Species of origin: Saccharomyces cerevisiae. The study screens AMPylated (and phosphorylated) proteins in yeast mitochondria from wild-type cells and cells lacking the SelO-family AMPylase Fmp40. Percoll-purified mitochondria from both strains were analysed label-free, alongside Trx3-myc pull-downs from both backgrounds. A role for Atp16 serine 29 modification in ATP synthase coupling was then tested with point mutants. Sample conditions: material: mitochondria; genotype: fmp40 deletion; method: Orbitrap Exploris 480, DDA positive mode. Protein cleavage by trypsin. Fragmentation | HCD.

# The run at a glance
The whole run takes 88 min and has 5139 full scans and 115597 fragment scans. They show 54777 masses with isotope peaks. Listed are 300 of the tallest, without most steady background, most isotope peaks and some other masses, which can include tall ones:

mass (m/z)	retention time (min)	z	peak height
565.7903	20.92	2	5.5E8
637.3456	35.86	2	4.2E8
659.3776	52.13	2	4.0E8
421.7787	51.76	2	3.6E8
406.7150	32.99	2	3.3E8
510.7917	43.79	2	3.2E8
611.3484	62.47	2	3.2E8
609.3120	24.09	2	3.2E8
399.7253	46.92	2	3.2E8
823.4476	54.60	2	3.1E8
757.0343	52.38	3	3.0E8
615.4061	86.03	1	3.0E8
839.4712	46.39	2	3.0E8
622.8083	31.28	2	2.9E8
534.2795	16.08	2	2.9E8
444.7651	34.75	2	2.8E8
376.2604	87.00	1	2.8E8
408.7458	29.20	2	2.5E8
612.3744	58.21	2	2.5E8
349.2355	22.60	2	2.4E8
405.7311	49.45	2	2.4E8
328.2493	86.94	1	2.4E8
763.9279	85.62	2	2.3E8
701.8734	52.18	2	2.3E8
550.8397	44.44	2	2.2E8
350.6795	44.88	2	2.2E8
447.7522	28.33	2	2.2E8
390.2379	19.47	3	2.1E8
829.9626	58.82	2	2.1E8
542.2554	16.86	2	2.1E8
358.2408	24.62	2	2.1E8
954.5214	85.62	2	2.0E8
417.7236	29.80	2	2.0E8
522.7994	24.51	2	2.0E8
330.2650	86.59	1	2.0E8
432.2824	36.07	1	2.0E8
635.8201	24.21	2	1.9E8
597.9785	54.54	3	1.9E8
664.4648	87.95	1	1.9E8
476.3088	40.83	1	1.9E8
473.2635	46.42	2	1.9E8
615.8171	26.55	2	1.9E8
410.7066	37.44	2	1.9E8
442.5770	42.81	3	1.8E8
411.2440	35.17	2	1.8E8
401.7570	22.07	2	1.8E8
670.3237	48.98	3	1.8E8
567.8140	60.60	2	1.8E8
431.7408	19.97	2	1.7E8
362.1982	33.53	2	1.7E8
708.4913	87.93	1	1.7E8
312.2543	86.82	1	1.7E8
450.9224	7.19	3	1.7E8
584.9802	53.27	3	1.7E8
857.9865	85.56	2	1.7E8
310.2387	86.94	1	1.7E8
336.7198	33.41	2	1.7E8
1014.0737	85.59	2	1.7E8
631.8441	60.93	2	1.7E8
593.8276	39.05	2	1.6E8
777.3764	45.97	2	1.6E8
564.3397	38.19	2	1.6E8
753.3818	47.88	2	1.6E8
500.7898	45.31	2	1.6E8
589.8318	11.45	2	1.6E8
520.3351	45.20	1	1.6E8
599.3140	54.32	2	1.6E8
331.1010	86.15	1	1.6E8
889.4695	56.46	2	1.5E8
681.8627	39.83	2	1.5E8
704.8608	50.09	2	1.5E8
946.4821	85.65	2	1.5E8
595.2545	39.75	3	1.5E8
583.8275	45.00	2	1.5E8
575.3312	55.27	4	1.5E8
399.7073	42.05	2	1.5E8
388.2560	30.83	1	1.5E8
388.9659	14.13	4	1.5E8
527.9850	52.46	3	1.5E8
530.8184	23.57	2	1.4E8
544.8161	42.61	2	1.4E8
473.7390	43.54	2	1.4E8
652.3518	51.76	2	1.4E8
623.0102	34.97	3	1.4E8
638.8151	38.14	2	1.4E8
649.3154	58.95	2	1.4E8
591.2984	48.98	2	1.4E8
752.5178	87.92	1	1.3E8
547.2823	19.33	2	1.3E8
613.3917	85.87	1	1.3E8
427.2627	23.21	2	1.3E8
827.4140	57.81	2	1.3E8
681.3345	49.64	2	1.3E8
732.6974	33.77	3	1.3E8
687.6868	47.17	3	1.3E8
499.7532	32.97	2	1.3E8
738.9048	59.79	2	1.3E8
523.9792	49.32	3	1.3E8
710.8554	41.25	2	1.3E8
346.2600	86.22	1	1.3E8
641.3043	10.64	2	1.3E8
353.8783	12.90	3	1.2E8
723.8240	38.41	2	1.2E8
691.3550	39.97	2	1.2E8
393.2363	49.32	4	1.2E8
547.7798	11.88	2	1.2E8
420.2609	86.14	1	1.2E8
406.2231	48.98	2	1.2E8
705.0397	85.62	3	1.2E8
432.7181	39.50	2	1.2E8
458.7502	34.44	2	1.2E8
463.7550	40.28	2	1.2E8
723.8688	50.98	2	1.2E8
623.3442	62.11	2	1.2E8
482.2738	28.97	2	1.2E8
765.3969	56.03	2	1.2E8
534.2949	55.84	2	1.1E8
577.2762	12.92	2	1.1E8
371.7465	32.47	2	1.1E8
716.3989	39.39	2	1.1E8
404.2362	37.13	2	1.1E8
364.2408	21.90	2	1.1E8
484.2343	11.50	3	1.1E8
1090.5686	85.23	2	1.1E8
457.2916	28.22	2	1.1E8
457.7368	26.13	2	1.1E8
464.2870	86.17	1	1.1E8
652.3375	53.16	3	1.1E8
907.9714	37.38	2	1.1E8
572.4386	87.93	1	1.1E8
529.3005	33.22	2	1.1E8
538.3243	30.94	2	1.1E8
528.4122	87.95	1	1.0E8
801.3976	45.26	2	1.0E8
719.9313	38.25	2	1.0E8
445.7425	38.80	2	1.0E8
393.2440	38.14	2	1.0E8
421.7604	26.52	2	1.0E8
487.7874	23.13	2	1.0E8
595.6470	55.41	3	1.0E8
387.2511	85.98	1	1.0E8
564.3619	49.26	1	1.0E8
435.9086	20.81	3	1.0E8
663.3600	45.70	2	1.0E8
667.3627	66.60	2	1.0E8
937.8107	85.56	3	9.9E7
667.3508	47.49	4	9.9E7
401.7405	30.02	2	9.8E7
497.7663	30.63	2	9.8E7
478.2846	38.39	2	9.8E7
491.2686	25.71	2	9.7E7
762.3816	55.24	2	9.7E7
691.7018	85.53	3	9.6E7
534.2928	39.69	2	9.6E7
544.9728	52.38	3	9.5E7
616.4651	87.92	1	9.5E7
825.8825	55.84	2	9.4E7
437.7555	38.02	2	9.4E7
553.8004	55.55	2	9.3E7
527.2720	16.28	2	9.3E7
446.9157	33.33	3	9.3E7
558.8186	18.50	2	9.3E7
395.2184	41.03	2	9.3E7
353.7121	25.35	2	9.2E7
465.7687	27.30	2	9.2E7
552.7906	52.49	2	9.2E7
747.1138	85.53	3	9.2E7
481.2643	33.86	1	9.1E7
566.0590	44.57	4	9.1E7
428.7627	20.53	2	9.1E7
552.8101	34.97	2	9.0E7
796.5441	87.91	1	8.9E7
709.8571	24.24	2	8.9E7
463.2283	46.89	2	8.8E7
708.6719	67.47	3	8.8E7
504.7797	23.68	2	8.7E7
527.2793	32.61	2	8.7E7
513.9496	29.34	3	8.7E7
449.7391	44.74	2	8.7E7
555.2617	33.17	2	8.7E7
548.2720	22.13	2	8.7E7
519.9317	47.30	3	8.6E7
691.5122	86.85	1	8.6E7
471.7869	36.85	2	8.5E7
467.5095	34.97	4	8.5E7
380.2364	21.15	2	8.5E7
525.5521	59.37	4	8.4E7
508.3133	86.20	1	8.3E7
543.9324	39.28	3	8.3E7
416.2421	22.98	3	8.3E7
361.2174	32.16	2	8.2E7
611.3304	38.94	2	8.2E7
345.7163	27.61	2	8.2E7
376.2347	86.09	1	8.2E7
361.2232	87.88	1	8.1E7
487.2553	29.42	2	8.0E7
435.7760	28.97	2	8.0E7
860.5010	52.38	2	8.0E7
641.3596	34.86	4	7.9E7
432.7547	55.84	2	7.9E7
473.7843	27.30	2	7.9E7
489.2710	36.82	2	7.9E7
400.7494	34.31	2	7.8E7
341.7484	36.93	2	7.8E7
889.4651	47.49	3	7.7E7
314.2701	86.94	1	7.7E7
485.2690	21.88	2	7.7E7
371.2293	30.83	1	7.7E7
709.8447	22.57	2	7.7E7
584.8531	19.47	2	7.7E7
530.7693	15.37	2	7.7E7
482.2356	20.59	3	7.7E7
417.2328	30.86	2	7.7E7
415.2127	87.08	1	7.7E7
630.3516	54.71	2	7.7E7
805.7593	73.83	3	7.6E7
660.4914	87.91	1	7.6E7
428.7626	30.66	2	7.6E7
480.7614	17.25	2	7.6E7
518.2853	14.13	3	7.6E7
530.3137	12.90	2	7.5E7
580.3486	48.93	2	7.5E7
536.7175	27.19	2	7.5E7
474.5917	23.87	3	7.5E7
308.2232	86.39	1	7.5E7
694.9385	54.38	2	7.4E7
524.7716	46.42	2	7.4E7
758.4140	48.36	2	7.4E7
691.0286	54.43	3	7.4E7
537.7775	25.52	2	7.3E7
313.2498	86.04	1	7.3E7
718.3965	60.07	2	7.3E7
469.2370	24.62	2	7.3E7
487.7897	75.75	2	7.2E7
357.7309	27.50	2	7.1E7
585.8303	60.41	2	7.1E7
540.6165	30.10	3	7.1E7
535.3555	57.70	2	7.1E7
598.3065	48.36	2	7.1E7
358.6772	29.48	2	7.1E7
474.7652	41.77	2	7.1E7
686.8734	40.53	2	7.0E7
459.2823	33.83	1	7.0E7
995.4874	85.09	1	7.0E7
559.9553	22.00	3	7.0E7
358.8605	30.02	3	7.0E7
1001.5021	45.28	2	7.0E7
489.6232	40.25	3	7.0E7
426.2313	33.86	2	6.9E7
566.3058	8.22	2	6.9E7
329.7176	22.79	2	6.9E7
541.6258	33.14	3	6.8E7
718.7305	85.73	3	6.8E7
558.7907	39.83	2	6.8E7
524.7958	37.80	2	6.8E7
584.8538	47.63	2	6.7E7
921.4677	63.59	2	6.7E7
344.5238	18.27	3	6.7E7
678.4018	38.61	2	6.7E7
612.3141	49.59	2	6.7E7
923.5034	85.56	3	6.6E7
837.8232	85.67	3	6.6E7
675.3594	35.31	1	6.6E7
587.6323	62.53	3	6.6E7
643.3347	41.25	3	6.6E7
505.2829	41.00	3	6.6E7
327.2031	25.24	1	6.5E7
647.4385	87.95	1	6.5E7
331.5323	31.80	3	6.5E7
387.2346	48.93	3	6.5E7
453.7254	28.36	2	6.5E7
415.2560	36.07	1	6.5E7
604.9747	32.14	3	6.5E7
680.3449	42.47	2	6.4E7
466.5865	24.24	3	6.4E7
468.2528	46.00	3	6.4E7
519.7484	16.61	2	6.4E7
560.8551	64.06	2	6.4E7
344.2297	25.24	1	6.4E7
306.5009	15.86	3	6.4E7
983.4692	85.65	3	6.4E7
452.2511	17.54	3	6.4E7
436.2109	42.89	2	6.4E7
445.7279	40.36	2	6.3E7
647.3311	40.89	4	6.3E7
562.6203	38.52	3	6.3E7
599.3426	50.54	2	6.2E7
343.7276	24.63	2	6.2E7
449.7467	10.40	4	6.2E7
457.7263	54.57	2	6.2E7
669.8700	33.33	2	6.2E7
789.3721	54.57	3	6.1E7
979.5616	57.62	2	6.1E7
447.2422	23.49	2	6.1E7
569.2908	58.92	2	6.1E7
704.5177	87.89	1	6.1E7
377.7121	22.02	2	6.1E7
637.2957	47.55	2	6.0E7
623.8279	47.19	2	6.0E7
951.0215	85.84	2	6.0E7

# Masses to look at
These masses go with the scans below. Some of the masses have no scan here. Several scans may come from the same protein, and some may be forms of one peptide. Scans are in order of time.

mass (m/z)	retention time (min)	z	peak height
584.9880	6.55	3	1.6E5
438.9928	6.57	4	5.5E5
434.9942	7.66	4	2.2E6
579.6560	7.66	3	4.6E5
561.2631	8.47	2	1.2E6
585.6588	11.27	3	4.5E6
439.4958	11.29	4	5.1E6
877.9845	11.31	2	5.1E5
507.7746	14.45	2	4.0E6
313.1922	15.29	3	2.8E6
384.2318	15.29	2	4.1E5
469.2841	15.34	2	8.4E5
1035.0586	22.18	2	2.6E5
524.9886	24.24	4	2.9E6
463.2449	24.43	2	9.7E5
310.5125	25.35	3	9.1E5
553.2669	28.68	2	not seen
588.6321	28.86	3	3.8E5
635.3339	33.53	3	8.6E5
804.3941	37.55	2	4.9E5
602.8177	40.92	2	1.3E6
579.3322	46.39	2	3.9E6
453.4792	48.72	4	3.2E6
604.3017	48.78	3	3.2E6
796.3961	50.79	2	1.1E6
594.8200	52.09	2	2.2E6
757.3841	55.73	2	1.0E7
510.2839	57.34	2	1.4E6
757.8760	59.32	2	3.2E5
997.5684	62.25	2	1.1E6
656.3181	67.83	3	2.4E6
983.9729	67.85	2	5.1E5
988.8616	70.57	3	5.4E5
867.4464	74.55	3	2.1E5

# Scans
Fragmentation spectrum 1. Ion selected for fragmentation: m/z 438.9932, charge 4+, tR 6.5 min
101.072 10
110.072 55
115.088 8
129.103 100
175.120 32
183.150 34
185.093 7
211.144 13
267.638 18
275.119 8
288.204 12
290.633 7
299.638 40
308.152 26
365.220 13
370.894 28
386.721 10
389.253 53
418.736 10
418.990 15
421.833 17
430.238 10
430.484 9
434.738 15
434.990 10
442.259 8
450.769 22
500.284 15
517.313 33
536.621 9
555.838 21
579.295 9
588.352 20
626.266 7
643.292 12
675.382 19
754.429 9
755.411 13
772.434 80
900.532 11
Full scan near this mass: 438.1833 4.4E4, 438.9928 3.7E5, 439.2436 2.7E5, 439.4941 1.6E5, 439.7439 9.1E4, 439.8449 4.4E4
Ranked matches:
1. KEM(+15.99)THPIKPSAQTLR (confidence 0.98)
Source protein: Octanoyltransferase, mitochondrial (LIP2, Q06005)
Peaks accounted for:
imm(Q) 101.072
imm(H) 110.072
y1 175.120
int(PI-CO) 183.150
int(PS) 185.093
int(PI) 211.144
y2 288.204
y10^3+ 370.894
y7^2+ 386.721
y3 389.253
p-NH3^4+ 434.738
p-NH3^4+ iso1 434.990
y8-NH3^2+ 442.259
y8^2+ 450.769
y4-NH3 500.284
y4 517.313
y10^2+ 555.838
b5-CH4SO 579.295
y5 588.352
b5-NH3 626.266
b5 643.292
y6 675.382
y7-H2O 754.429
y7-NH3 755.411
y7 772.434
y8 900.532

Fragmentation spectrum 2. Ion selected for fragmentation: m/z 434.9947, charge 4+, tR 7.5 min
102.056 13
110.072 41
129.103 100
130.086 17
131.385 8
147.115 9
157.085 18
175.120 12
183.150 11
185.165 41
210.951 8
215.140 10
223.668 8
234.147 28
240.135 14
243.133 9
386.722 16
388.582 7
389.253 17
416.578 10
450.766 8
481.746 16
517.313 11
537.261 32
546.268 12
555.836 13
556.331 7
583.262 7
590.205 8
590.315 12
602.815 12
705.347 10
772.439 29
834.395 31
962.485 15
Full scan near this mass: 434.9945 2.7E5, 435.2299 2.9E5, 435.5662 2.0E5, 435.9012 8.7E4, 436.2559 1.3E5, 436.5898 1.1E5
Against scan 1, this peptide measures about 15.99 Da lighter. Shared peaks include scan 1's y1, y3, y4, y7, y7^2+, y8^2+ and y10^2+.
Ranked matches:
1. KEMTHPIKPSAQTLR (confidence 0.99)
Source protein: Octanoyltransferase, mitochondrial (LIP2, Q06005)
Peaks accounted for:
imm(E) 102.056
imm(H) 110.072
y1 175.120
b2-H2O 240.135
y7^2+ 386.722
y3 389.253
y11^3+ 416.578
y8^2+ 450.766
y4 517.313
y10^2+ 555.836
y7 772.439

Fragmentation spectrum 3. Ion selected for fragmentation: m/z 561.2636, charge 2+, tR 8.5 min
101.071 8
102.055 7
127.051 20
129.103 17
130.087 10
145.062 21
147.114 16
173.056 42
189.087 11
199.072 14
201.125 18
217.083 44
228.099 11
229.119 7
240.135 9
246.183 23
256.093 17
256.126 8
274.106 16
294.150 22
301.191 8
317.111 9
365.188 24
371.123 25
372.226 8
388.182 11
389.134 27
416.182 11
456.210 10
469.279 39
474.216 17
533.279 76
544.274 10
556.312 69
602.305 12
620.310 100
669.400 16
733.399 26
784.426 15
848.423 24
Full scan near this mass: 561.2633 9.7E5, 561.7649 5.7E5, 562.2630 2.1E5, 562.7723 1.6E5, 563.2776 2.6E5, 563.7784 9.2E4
Ranked matches:
1. GDTDISPAAM(+15.99)K (confidence 0.99)
Source protein: Small ribosomal subunit protein bS1m (MRP51, Q02950)
Peaks accounted for:
y1-H2O 129.103
y1-NH3 130.087
a2 145.062
y1 147.114
b2 173.056
int(DT-CO) 189.087
int(DT-H2O) 199.072
int(IS) 201.125
int(DT) 217.083
int(DI) 229.119
int(PAA) 240.135
b3-H2O 256.093
b3 274.106
y2 294.150
y3-CH4SO 301.191
y3 365.188
b4-H2O 371.123
y4-CH4SO 372.226
b4 389.134
y5-CH4SO 469.279
y5 533.279
y6-CH4SO 556.312
y6-H2O 602.305
y6 620.310
y7-CH4SO 669.400
y7 733.399
y8-CH4SO 784.426
y8 848.423

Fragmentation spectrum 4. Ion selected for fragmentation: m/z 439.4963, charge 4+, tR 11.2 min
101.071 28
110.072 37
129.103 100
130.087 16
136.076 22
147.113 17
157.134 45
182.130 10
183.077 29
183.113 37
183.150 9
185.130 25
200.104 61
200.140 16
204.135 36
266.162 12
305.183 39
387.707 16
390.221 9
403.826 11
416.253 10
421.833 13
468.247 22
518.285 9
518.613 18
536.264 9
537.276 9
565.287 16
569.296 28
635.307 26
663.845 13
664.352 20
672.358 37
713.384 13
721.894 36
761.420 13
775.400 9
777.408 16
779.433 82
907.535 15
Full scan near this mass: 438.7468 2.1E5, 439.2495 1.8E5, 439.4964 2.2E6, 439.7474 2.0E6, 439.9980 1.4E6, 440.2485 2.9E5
Ranked matches:
1. IAQVANNHKPLTYTGK (confidence 0.99)
Source protein: Small ribosomal subunit protein bS1m (MRP51, Q02950)
Peaks accounted for:
imm(Q) 101.071
imm(H) 110.072
y1-H2O 129.103
y1-NH3 130.087
imm(Y) 136.076
y1 147.113
a2 157.134
b2 185.130
int(AQ) 200.104
y2 204.135
int(HK) 266.162
y3 305.183
y7^2+ 390.221
y4 468.247
y5 569.296
y12-NH3^2+ 663.845
y12-NH3^2+ iso1 664.352
y12^2+ 672.358
y13-NH3^2+ 713.384
y13^2+ 721.894
y7-H2O 761.420
y14-NH3^2+ 777.408
y7 779.433
y8 907.535

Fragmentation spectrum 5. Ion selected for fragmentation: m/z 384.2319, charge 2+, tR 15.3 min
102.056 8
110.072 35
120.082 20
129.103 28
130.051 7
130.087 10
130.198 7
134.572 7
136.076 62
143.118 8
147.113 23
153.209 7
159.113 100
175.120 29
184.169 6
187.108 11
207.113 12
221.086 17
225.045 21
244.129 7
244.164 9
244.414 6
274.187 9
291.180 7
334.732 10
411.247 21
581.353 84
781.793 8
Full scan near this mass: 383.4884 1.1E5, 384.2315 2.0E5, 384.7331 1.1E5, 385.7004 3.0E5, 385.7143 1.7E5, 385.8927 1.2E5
Ranked matches:
1. SVGIHVR (confidence 0.98)
Source protein: Octanoyltransferase, mitochondrial (LIP2, Q06005)
Peaks accounted for:
imm(H) 110.072
a2 159.113
y1 175.120
b2 187.108
b3 244.129
y2 274.187
y5^2+ 291.180
y3 411.247
y5 581.353

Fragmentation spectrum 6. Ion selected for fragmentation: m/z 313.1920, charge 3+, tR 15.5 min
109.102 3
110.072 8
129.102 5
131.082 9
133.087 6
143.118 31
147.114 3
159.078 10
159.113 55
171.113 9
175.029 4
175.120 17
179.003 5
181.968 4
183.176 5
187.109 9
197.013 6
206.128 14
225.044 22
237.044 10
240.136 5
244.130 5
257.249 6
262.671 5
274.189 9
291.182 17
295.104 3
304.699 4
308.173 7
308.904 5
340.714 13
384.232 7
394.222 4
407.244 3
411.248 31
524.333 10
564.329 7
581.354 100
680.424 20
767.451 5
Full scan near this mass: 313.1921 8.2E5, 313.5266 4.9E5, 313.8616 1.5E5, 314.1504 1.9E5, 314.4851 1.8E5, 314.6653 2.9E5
Relative to scan 5, this peptide measures about 170.10 Da heavier. The two peak together, so the shorter may have broken off the longer in the ion source. Recurring here: scan 5's y1, y2, y3, y5 and y5^2+.
Ranked matches:
1. VASVGIHVR (confidence 0.99)
Source protein: Octanoyltransferase, mitochondrial (LIP2, Q06005)
Peaks accounted for:
imm(H) 110.072
int(AS-CO) 131.082
a2 143.118
int(AS) 159.078
int(SV-CO) 159.113
b2 171.113
y1 175.120
int(SV) 187.109
y3^2+ 206.128
b3-H2O 240.136
int(SVG) 244.130
y4^2+ 262.671
y2 274.189
y5^2+ 291.182
int(GIH) 308.173
y6^2+ 340.714
y7^2+ 384.232
y3-NH3 394.222
int(VGIH) 407.244
y3 411.248
y4 524.333
y5-NH3 564.329
y5 581.354
y6 680.424
y7 767.451

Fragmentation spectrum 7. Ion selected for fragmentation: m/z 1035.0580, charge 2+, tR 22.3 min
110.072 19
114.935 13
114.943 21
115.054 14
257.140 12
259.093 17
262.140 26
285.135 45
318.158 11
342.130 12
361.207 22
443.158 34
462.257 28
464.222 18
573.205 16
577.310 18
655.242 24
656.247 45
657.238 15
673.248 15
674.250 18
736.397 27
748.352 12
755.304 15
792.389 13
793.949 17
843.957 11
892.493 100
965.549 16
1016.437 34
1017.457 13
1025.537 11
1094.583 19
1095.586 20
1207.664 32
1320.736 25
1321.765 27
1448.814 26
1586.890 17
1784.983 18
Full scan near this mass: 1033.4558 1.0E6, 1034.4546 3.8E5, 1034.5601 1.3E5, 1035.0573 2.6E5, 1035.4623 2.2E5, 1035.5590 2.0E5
Ranked matches:
1. FHPTHQIIETKPSTLYR with an M+1 precursor (confidence 0.99)
Source protein: Small ribosomal subunit protein bS1m (MRP51, Q02950)
Peaks accounted for:
imm(H) 110.072
a2 257.140
b2 285.135
int(PTHQ) 464.222
int(PTHQI) 577.310
y6 736.397
b6 748.352
y14^2+ 843.957
y15^2+ 892.493
y8 965.549
p-H2O^2+ 1025.537
y9 1094.583
y9 iso1 1095.586
y10 1207.664
y11 1320.736
y12 1448.814

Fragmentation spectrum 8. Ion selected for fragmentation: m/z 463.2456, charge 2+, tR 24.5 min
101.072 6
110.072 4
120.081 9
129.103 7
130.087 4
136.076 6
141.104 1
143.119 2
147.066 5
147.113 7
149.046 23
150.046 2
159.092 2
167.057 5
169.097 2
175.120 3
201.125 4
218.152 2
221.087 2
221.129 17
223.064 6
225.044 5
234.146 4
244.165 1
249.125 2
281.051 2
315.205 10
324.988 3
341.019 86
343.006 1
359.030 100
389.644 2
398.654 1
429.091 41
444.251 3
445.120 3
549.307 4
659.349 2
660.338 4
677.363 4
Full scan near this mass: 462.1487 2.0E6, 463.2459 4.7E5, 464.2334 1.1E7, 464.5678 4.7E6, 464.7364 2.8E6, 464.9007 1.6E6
Ranked matches:
1. TFQSFPAK (confidence 0.99)
Source protein: Octanoyltransferase, mitochondrial (LIP2, Q06005)
Peaks accounted for:
imm(Q) 101.072
imm(F) 120.081
y1-H2O 129.103
y1-NH3 130.087
y1 147.113
y2-NH3 201.125
y2 218.152
a2 221.129
b2 249.125
y3 315.205
y5 549.307
y6-H2O 659.349
y6-NH3 660.338
y6 677.363

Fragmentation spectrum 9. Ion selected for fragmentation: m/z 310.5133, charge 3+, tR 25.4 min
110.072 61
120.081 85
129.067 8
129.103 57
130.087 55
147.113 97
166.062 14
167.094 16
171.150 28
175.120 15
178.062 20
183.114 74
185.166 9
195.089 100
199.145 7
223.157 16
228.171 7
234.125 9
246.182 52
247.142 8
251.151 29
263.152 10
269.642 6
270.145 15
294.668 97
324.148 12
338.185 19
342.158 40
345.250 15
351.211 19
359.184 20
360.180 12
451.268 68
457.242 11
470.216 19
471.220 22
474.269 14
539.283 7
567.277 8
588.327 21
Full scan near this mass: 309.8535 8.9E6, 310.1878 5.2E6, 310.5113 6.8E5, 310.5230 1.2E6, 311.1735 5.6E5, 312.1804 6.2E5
Ranked matches:
1. EVLHLYR (confidence 0.99)
Source protein: Succinate dehydrogenase assembly factor 1, mitochondrial (SDH6, Q3E785)
Peaks accounted for:
imm(H) 110.072
y1 175.120
y4^2+ 294.668
y2 338.185
y5^2+ 351.211
y3 451.268
y4 588.327

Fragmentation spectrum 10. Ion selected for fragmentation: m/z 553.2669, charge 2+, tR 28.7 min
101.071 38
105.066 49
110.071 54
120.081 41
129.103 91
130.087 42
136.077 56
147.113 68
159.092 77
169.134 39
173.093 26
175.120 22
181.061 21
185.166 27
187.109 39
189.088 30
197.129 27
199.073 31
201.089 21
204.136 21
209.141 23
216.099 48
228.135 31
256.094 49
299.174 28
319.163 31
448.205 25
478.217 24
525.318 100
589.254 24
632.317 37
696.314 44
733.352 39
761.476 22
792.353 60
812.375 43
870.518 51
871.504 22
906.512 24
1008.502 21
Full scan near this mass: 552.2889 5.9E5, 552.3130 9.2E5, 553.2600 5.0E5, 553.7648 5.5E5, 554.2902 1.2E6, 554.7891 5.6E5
Ranked matches:
1. DTGVWVEN(+0.98)GK (confidence 0.99)
Source protein: Octanoyltransferase, mitochondrial (LIP2, Q06005)
Peaks accounted for:
y1-H2O 129.103
y1-NH3 130.087
y1 147.113
imm(W) 159.092
y2-NH3 187.109
a2 189.088
b2-H2O 199.073
y2 204.136
b3-H2O 256.094
y3 319.163
y4 448.205
y6 733.352

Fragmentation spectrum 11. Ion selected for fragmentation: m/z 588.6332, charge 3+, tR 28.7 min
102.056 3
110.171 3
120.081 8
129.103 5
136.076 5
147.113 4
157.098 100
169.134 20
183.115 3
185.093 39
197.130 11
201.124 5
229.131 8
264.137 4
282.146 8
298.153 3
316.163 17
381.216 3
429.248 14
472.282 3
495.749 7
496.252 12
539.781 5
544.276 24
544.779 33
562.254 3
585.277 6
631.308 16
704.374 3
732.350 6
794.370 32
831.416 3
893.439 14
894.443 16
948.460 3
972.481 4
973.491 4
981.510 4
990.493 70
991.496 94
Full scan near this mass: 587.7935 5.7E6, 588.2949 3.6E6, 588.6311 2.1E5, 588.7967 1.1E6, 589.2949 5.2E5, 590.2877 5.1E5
Ranked matches: not identified

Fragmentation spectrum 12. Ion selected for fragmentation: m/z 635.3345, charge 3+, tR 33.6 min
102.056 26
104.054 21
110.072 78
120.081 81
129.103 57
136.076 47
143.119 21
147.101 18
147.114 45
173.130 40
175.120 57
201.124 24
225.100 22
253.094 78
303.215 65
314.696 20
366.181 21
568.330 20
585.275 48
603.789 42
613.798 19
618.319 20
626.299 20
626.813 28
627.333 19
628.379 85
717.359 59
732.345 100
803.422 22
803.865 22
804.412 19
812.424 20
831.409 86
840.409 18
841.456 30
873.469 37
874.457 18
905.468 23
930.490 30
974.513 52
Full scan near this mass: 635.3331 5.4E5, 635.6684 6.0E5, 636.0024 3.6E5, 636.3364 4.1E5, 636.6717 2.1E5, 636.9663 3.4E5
Ranked matches:
1. RANNEFVVTNMPLDKR (confidence 0.99)
Source protein: Uncharacterized protein YBL059W (YBL059W, P34224)
Peaks accounted for:
imm(E) 102.056
imm(M) 104.054
imm(F) 120.081
int(VT-CO) 173.130
y1 175.120
int(VT) 201.124
y2 303.215
y5^2+ 314.696
b5 585.275
y5 628.379
b6 732.345
a7 803.422
b7 831.409
y7 873.469
y15^2+ 874.457
b8 930.490
y8 974.513

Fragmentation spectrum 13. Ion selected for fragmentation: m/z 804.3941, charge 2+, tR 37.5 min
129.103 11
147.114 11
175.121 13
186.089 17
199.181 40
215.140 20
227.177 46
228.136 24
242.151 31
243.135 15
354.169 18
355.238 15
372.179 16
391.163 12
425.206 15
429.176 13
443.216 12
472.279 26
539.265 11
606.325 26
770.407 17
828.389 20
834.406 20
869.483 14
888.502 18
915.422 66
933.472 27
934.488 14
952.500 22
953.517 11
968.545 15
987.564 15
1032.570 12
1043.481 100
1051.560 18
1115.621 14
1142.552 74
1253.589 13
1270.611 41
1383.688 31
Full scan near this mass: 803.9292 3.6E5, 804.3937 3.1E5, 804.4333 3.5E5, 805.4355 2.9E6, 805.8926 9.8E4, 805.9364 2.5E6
Ranked matches:
1. ANNEFVVTNM(+15.99)PLDK (confidence 0.90)
Source protein: Uncharacterized protein YBL059W (YBL059W, P34224)
Peaks accounted for:
y1-H2O 129.103
y1 147.114
b2 186.089
b4 429.176
y4 472.279
y7-CH4SO 770.407
y7 834.406
y8-CH4SO 869.483
y8 933.472
y9-CH4SO 968.545
y10-CH4SO 1115.621

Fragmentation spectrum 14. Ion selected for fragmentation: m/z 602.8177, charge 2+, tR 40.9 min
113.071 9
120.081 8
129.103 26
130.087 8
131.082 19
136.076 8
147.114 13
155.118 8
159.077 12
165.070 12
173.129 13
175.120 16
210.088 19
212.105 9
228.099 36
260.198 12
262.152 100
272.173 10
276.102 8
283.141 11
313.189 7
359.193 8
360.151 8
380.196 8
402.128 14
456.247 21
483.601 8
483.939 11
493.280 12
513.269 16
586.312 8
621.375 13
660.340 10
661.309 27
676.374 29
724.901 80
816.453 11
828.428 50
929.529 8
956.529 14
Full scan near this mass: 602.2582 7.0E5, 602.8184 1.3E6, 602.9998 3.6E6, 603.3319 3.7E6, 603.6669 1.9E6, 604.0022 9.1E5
Ranked matches:
1. M(+15.99)QIDDVNILK (confidence 0.90)
Source protein: Octanoyltransferase, mitochondrial (LIP2, Q06005)
Peaks accounted for:
y1-H2O 129.103
y1-NH3 130.087
y1 147.114
b2-CH4SO 212.105
y2 260.198
b2 276.102
y7 816.453
y8 929.529

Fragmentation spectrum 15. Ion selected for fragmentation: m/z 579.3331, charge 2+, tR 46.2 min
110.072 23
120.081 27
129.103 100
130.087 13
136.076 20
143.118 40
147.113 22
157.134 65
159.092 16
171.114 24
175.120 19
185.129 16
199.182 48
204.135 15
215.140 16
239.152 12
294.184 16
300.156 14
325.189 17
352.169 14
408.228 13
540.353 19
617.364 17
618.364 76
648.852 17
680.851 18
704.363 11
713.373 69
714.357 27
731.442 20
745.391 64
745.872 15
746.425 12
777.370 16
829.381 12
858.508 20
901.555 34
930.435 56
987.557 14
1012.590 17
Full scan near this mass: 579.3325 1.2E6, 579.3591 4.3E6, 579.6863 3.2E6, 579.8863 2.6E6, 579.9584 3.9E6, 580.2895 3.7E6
Ranked matches:
1. GLEIQETLVR (confidence 0.90)
Source protein: Octanoyltransferase, mitochondrial (LIP2, Q06005)
Peaks accounted for:
a2 143.118
b2 171.114
y1 175.120
b3 300.156
y5 617.364
y7 858.508
y8 987.557
Likely interfering peptide: KQGLLPLNFK [z=2] - y1 147.113, y2 294.184, y3 408.228, b5 540.353, y5 618.364, y8 901.555

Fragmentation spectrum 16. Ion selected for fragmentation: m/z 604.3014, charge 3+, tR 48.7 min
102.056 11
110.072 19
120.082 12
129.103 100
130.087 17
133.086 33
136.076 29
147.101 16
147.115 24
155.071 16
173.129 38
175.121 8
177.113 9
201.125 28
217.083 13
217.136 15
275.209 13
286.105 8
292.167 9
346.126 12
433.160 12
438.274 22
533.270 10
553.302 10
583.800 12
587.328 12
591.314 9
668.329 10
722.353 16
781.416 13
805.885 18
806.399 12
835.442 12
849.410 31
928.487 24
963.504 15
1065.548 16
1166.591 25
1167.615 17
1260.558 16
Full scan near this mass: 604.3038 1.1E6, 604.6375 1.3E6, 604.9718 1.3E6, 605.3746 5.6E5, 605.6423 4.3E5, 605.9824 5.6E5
Ranked matches:
1. ISSEEVTHFIDDYKK (confidence 0.99)
Source protein: Uncharacterized protein YBL059W (YBL059W, P34224)
Peaks accounted for:
imm(E) 102.056
imm(H) 110.072
imm(F) 120.082
y1-H2O 129.103
y1-NH3 130.087
imm(Y) 136.076
y1 147.115
a2 173.129
b2 201.125
int(SE) 217.083
y2 275.209
int(YK) 292.167
int(SEE) 346.126
int(SSEE) 433.160
y3 438.274
y8^2+ 533.270
y4 553.302
y9^2+ 583.800
y5 668.329
y6 781.416
y14^2+ 849.410
y7 928.487
y8 1065.548
y9 1166.591
Likely interfering peptide: MLQLMSETVR [z=2] - y1 175.121, y5 591.314, y6 722.353, y7 835.442, y8 963.504

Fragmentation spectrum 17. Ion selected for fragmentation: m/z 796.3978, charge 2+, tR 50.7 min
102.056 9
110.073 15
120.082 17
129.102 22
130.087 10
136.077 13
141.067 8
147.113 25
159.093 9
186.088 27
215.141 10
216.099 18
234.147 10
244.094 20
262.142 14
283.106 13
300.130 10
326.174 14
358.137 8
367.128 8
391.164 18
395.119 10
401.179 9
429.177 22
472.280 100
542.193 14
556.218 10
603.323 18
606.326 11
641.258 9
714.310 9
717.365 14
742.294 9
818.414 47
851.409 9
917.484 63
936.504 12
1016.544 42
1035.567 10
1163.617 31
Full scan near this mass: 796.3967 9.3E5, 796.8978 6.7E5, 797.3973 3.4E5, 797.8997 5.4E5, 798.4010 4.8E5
Compared with scan 13, this peptide measures about 15.99 Da lighter. Recurring here: that scan's b2, b4, y1 and y4. Shifted by that mass: scan 13's y7 to 818.414, y8 to 917.484.
Ranked matches:
1. ANNEFVVTNMPLDK (confidence 0.99)
Source protein: Uncharacterized protein YBL059W (YBL059W, P34224)
Peaks accounted for:
imm(E) 102.056
imm(F) 120.082
y1-H2O 129.102
y1-NH3 130.087
y1 147.113
b2 186.088
int(TN) 216.099
int(NE) 244.094
y2 262.142
b3-NH3 283.106
b3 300.130
int(PLD) 326.174
int(NNE) 358.137
int(NEF) 391.164
a4 401.179
b4 429.177
y4 472.280
y5 603.323
y6 717.365
y7 818.414
y8 917.484
y9 1016.544
y10 1163.617

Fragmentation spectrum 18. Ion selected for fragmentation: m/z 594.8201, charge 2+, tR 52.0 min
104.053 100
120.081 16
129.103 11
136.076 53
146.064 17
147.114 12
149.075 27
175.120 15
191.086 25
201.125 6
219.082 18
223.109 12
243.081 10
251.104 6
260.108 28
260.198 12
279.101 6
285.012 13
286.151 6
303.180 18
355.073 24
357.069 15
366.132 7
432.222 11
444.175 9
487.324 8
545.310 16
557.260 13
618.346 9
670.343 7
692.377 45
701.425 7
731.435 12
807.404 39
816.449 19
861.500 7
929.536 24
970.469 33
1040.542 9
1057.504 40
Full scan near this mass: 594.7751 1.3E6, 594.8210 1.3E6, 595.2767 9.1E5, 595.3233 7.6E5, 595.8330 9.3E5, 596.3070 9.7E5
Relative to scan 14, the neutral mass is about 16.00 Da lighter. The peaks in common include that scan's y1, y2, y7 and y8. Moved by the same mass: scan 14's b2 to 260.108.
Ranked matches:
1. MQIDDVNILK (confidence 0.99)
Source protein: Octanoyltransferase, mitochondrial (LIP2, Q06005)
Peaks accounted for:
imm(M) 104.053
y1-H2O 129.103
y1 147.114
b2-NH3 243.081
b2 260.108
y2 260.198
int(DDVN) 444.175
y4 487.324
y6 701.425
y7 816.449
y8 929.536
Likely interfering peptide: MSYDFLEQR [z=2] - y1 175.120, b2 219.082, y2 303.180, y3 432.222, y4 545.310, y5 692.377, y6 807.404, y7 970.469, y8 1057.504

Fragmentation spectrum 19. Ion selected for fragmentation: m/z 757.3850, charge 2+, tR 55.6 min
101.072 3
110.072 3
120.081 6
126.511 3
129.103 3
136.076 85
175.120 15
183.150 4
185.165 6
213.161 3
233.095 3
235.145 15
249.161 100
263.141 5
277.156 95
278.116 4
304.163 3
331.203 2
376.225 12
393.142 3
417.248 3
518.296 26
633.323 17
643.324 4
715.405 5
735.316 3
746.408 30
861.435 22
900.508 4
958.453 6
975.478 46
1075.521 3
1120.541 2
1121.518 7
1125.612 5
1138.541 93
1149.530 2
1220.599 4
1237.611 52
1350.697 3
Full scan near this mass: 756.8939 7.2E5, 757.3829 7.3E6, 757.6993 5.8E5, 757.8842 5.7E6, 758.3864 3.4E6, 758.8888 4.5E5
Ranked matches:
1. YLVYNDLDTLER (confidence 0.99)
Source protein: Small ribosomal subunit protein bS1m (MRP51, Q02950)
Peaks accounted for:
imm(Y) 136.076
y1 175.120
int(LV-CO) 185.165
int(LV) 213.161
int(VY-CO) 235.145
a2 249.161
int(VY) 263.141
b2 277.156
int(YN) 278.116
y2 304.163
b3 376.225
int(YND) 393.142
y3 417.248
y4 518.296
y5 633.323
y6 746.408
y7 861.435
y8-NH3 958.453
y8 975.478
y9-H2O 1120.541
y9-NH3 1121.518
y9 1138.541
y10 1237.611
y11 1350.697

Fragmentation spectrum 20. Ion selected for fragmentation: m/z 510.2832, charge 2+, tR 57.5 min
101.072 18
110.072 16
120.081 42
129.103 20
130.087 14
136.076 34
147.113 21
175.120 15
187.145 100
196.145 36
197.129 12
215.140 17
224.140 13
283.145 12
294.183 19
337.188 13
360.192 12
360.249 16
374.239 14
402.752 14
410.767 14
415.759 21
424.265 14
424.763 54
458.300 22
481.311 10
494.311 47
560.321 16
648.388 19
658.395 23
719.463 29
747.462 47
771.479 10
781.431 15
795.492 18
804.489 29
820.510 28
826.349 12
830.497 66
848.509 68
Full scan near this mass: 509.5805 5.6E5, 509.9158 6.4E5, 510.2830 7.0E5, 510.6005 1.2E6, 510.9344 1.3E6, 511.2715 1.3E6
Ranked matches:
1. M(+15.99)TLAELLGR (confidence 0.90)
Source protein: Small ribosomal subunit protein bS1m (MRP51, Q02950)
Peaks accounted for:
y1 175.120
y5^2+ 294.183
y6 658.395
y7 771.479

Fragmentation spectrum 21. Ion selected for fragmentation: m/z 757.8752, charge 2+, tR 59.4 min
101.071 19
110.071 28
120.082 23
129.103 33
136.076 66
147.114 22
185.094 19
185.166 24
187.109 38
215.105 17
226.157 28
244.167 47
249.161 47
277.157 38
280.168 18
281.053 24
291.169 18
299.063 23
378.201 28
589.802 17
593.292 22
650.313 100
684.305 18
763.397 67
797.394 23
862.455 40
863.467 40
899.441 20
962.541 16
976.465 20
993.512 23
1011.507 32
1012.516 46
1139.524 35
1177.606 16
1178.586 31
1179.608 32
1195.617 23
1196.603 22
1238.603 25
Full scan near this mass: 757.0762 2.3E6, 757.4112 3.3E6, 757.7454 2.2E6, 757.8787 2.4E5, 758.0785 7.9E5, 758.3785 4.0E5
Ranked matches:
1. YLVYN(+0.98)DLDTLER (confidence 0.45)
2. none of these (confidence 0.55)
Source protein: Small ribosomal subunit protein bS1m (MRP51, Q02950), if the peptide is right
Peaks accounted for:
imm(Y) 136.076
a2 249.161
b2 277.157
y8 976.465
y9 1139.524
y10 1238.603

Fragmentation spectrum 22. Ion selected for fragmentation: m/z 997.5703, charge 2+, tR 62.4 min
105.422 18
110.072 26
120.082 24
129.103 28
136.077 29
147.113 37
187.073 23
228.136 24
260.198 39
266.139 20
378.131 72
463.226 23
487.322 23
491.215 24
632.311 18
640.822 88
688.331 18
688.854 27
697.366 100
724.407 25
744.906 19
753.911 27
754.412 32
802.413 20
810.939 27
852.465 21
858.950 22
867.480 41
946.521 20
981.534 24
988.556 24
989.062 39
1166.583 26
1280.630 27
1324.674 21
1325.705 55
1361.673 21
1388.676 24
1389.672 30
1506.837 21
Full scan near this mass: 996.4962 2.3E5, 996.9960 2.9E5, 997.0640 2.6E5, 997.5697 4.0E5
Ranked matches:
1. RPSVGNIQEANNLLNIIK with an M+1 precursor (confidence 0.99)
Source protein: Small ribosomal subunit protein bS1m (MRP51, Q02950)
Peaks accounted for:
y1-H2O 129.103
y1 147.113
int(NI) 228.136
y2 260.198
y4 487.322
b12-NH3^2+ 632.311
b12^2+ 640.822
b13-NH3^2+ 688.854
b13^2+ 697.366
b7 724.407
b14-H2O^2+ 744.906
b14^2+ 753.911
b14^2+ iso1 754.412
b15-NH3^2+ 802.413
b15^2+ 810.939
b8 852.465
b16-NH3^2+ 858.950
b16^2+ 867.480
p-NH3^2+ 988.556
p-NH3^2+ iso1 989.062
b11 1166.583
b12 1280.630

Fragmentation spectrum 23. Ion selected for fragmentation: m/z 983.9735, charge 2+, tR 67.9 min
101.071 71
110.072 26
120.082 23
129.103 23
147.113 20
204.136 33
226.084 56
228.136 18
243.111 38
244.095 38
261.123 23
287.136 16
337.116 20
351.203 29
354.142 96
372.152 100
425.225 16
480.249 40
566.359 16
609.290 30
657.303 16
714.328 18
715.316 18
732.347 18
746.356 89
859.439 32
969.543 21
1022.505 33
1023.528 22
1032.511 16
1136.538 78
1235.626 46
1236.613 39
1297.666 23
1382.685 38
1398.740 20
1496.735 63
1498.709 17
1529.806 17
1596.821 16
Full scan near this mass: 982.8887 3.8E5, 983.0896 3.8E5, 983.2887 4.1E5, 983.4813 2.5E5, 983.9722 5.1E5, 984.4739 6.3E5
Ranked matches:
1. ENQVNFVNYIHEEFGK (confidence 0.99)
Source protein: Succinate dehydrogenase assembly factor 1, mitochondrial (SDH6, Q3E785)
Peaks accounted for:
imm(Q) 101.071
imm(H) 110.072
imm(F) 120.082
y1-H2O 129.103
y1 147.113
y2 204.136
b2-H2O 226.084
int(QV) 228.136
int(NQ) 243.111
b2 244.095
y3 351.203
b3-H2O 354.142
b3 372.152
y4 480.249
y5 609.290
b6-H2O 714.328
b6-NH3 715.316
b6 732.347
y6 746.356
y7 859.439
y8 1022.505
y9 1136.538
y10 1235.626
y11 1382.685
y12 1496.735

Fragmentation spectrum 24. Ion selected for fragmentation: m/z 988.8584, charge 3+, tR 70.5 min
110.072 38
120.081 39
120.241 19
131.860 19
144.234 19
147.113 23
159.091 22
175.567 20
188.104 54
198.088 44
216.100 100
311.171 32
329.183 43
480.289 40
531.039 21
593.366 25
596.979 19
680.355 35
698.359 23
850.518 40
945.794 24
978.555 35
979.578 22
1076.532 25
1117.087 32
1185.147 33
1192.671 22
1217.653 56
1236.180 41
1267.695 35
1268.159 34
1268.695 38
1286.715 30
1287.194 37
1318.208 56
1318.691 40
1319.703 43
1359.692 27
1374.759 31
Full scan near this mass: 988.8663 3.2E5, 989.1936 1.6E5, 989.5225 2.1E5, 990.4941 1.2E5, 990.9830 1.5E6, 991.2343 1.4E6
Ranked matches:
1. NTLTTSIM(+15.99)EQRPDAVVN(+0.98)VQSVAISFVK (confidence 0.75)
2. NTLTTSIM(+15.99)EQRPDAVVNVQSVAISFVK with an M+1 precursor (confidence 0.10)
3. none of these (confidence 0.15)
Source protein: Octanoyltransferase, mitochondrial (LIP2, Q06005)
Peaks accounted for (top candidate):
imm(F) 120.081
y1 147.113
a2 188.104
b2-H2O 198.088
b2 216.100
b3-H2O 311.171
b3 329.183
y4 480.289
y5 593.366
y8 850.518
y9 978.555
y11 1192.671
y22^2+ 1217.653
y23^2+ 1268.159
y24^2+ 1318.691

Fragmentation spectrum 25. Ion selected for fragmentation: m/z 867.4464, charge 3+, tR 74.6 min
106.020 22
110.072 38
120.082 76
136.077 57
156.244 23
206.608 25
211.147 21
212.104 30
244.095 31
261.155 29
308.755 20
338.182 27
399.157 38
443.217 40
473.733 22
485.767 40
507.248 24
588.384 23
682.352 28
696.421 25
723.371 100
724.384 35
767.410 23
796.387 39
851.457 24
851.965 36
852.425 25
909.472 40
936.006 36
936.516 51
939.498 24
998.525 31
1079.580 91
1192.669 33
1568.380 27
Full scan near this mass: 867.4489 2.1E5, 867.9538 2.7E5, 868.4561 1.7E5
Ranked matches:
1. VMAM(+15.99)KPNPIILTFEFEPTYTGGK (confidence 0.35)
2. VM(+15.99)AMKPNPIILTFEFEPTYTGGK (confidence 0.25)
3. none of these (confidence 0.40)
Source protein: Octanoyltransferase, mitochondrial (LIP2, Q06005), if the peptide is right
Peaks accounted for (top candidate):
imm(F) 120.082
imm(Y) 136.077
y3 261.155
b8^2+ 443.217
y5-H2O 507.248
y7 723.371
b7-CH4SO 724.384
y8 852.425
b16^2+ 939.498
b9 998.525

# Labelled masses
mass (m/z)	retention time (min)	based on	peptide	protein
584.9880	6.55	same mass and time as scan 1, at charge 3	KEM(+15.99)THPIKPSAQTLR	LIP2
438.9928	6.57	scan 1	KEM(+15.99)THPIKPSAQTLR	LIP2
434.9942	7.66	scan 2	KEMTHPIKPSAQTLR	LIP2
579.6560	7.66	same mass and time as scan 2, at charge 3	KEMTHPIKPSAQTLR	LIP2
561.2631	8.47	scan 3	GDTDISPAAM(+15.99)K	MRP51
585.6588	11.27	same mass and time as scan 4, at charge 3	IAQVANNHKPLTYTGK	MRP51
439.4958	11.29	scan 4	IAQVANNHKPLTYTGK	MRP51
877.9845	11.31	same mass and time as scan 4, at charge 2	IAQVANNHKPLTYTGK	MRP51
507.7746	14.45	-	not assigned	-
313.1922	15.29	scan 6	VASVGIHVR	LIP2
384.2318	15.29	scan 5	SVGIHVR	LIP2
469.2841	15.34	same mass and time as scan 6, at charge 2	VASVGIHVR	LIP2
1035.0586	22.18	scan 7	FHPTHQIIETKPSTLYR with an M+1 precursor	MRP51
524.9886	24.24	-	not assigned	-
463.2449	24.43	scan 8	TFQSFPAK	LIP2
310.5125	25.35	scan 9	EVLHLYR	SDH6
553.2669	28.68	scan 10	DTGVWVEN(+0.98)GK	LIP2
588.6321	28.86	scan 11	not assigned	-
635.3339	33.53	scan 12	RANNEFVVTNMPLDKR	YBL059W
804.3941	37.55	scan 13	ANNEFVVTNM(+15.99)PLDK	YBL059W
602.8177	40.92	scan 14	M(+15.99)QIDDVNILK	LIP2
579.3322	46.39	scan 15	GLEIQETLVR	LIP2
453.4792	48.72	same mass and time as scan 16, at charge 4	ISSEEVTHFIDDYKK	YBL059W
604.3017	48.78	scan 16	ISSEEVTHFIDDYKK	YBL059W
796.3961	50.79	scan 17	ANNEFVVTNMPLDK	YBL059W
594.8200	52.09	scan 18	MQIDDVNILK	LIP2
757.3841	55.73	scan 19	YLVYNDLDTLER	MRP51
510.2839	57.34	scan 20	M(+15.99)TLAELLGR	MRP51
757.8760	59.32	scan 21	YLVYN(+0.98)DLDTLER (only a guess)	MRP51, if the peptide is right
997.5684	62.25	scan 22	RPSVGNIQEANNLLNIIK with an M+1 precursor	MRP51
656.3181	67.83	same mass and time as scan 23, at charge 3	ENQVNFVNYIHEEFGK	SDH6
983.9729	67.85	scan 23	ENQVNFVNYIHEEFGK	SDH6
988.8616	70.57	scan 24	NTLTTSIM(+15.99)EQRPDAVVN(+0.98)VQSVAISFVK (uncertain)	LIP2
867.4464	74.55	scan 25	VMAM(+15.99)KPNPIILTFEFEPTYTGGK (only a guess)	LIP2, if the peptide is right

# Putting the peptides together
- Scans 1, 2, 5, 6, 8, 10, 14, 15, 18 and 24: 8 peptides of Octanoyltransferase, mitochondrial (LIP2, Q06005). These scans cover residues 29-43, 56-65, 184-191, 227-236, 239-247, 276-302 and 316-325 of its 328 residues. Scan 25 may belong here too.
- Scans 3, 4, 7, 19, 20 and 22: 6 peptides of Small ribosomal subunit protein bS1m (MRP51, Q02950). These scans cover residues 1-9, 12-27, 29-45, 62-73, 130-140 and 325-342 of its 344 residues. Scan 21 may belong here too.
- Scans 9 and 23: 2 peptides of Succinate dehydrogenase assembly factor 1, mitochondrial (SDH6, Q3E785). These scans cover residues 11-17 and 29-44 of its 79 residues.
- Scans 12, 13, 16 and 17: 3 peptides of Uncharacterized protein YBL059W (YBL059W, P34224). These scans cover residues 50-64 and 160-175 of its 193 residues.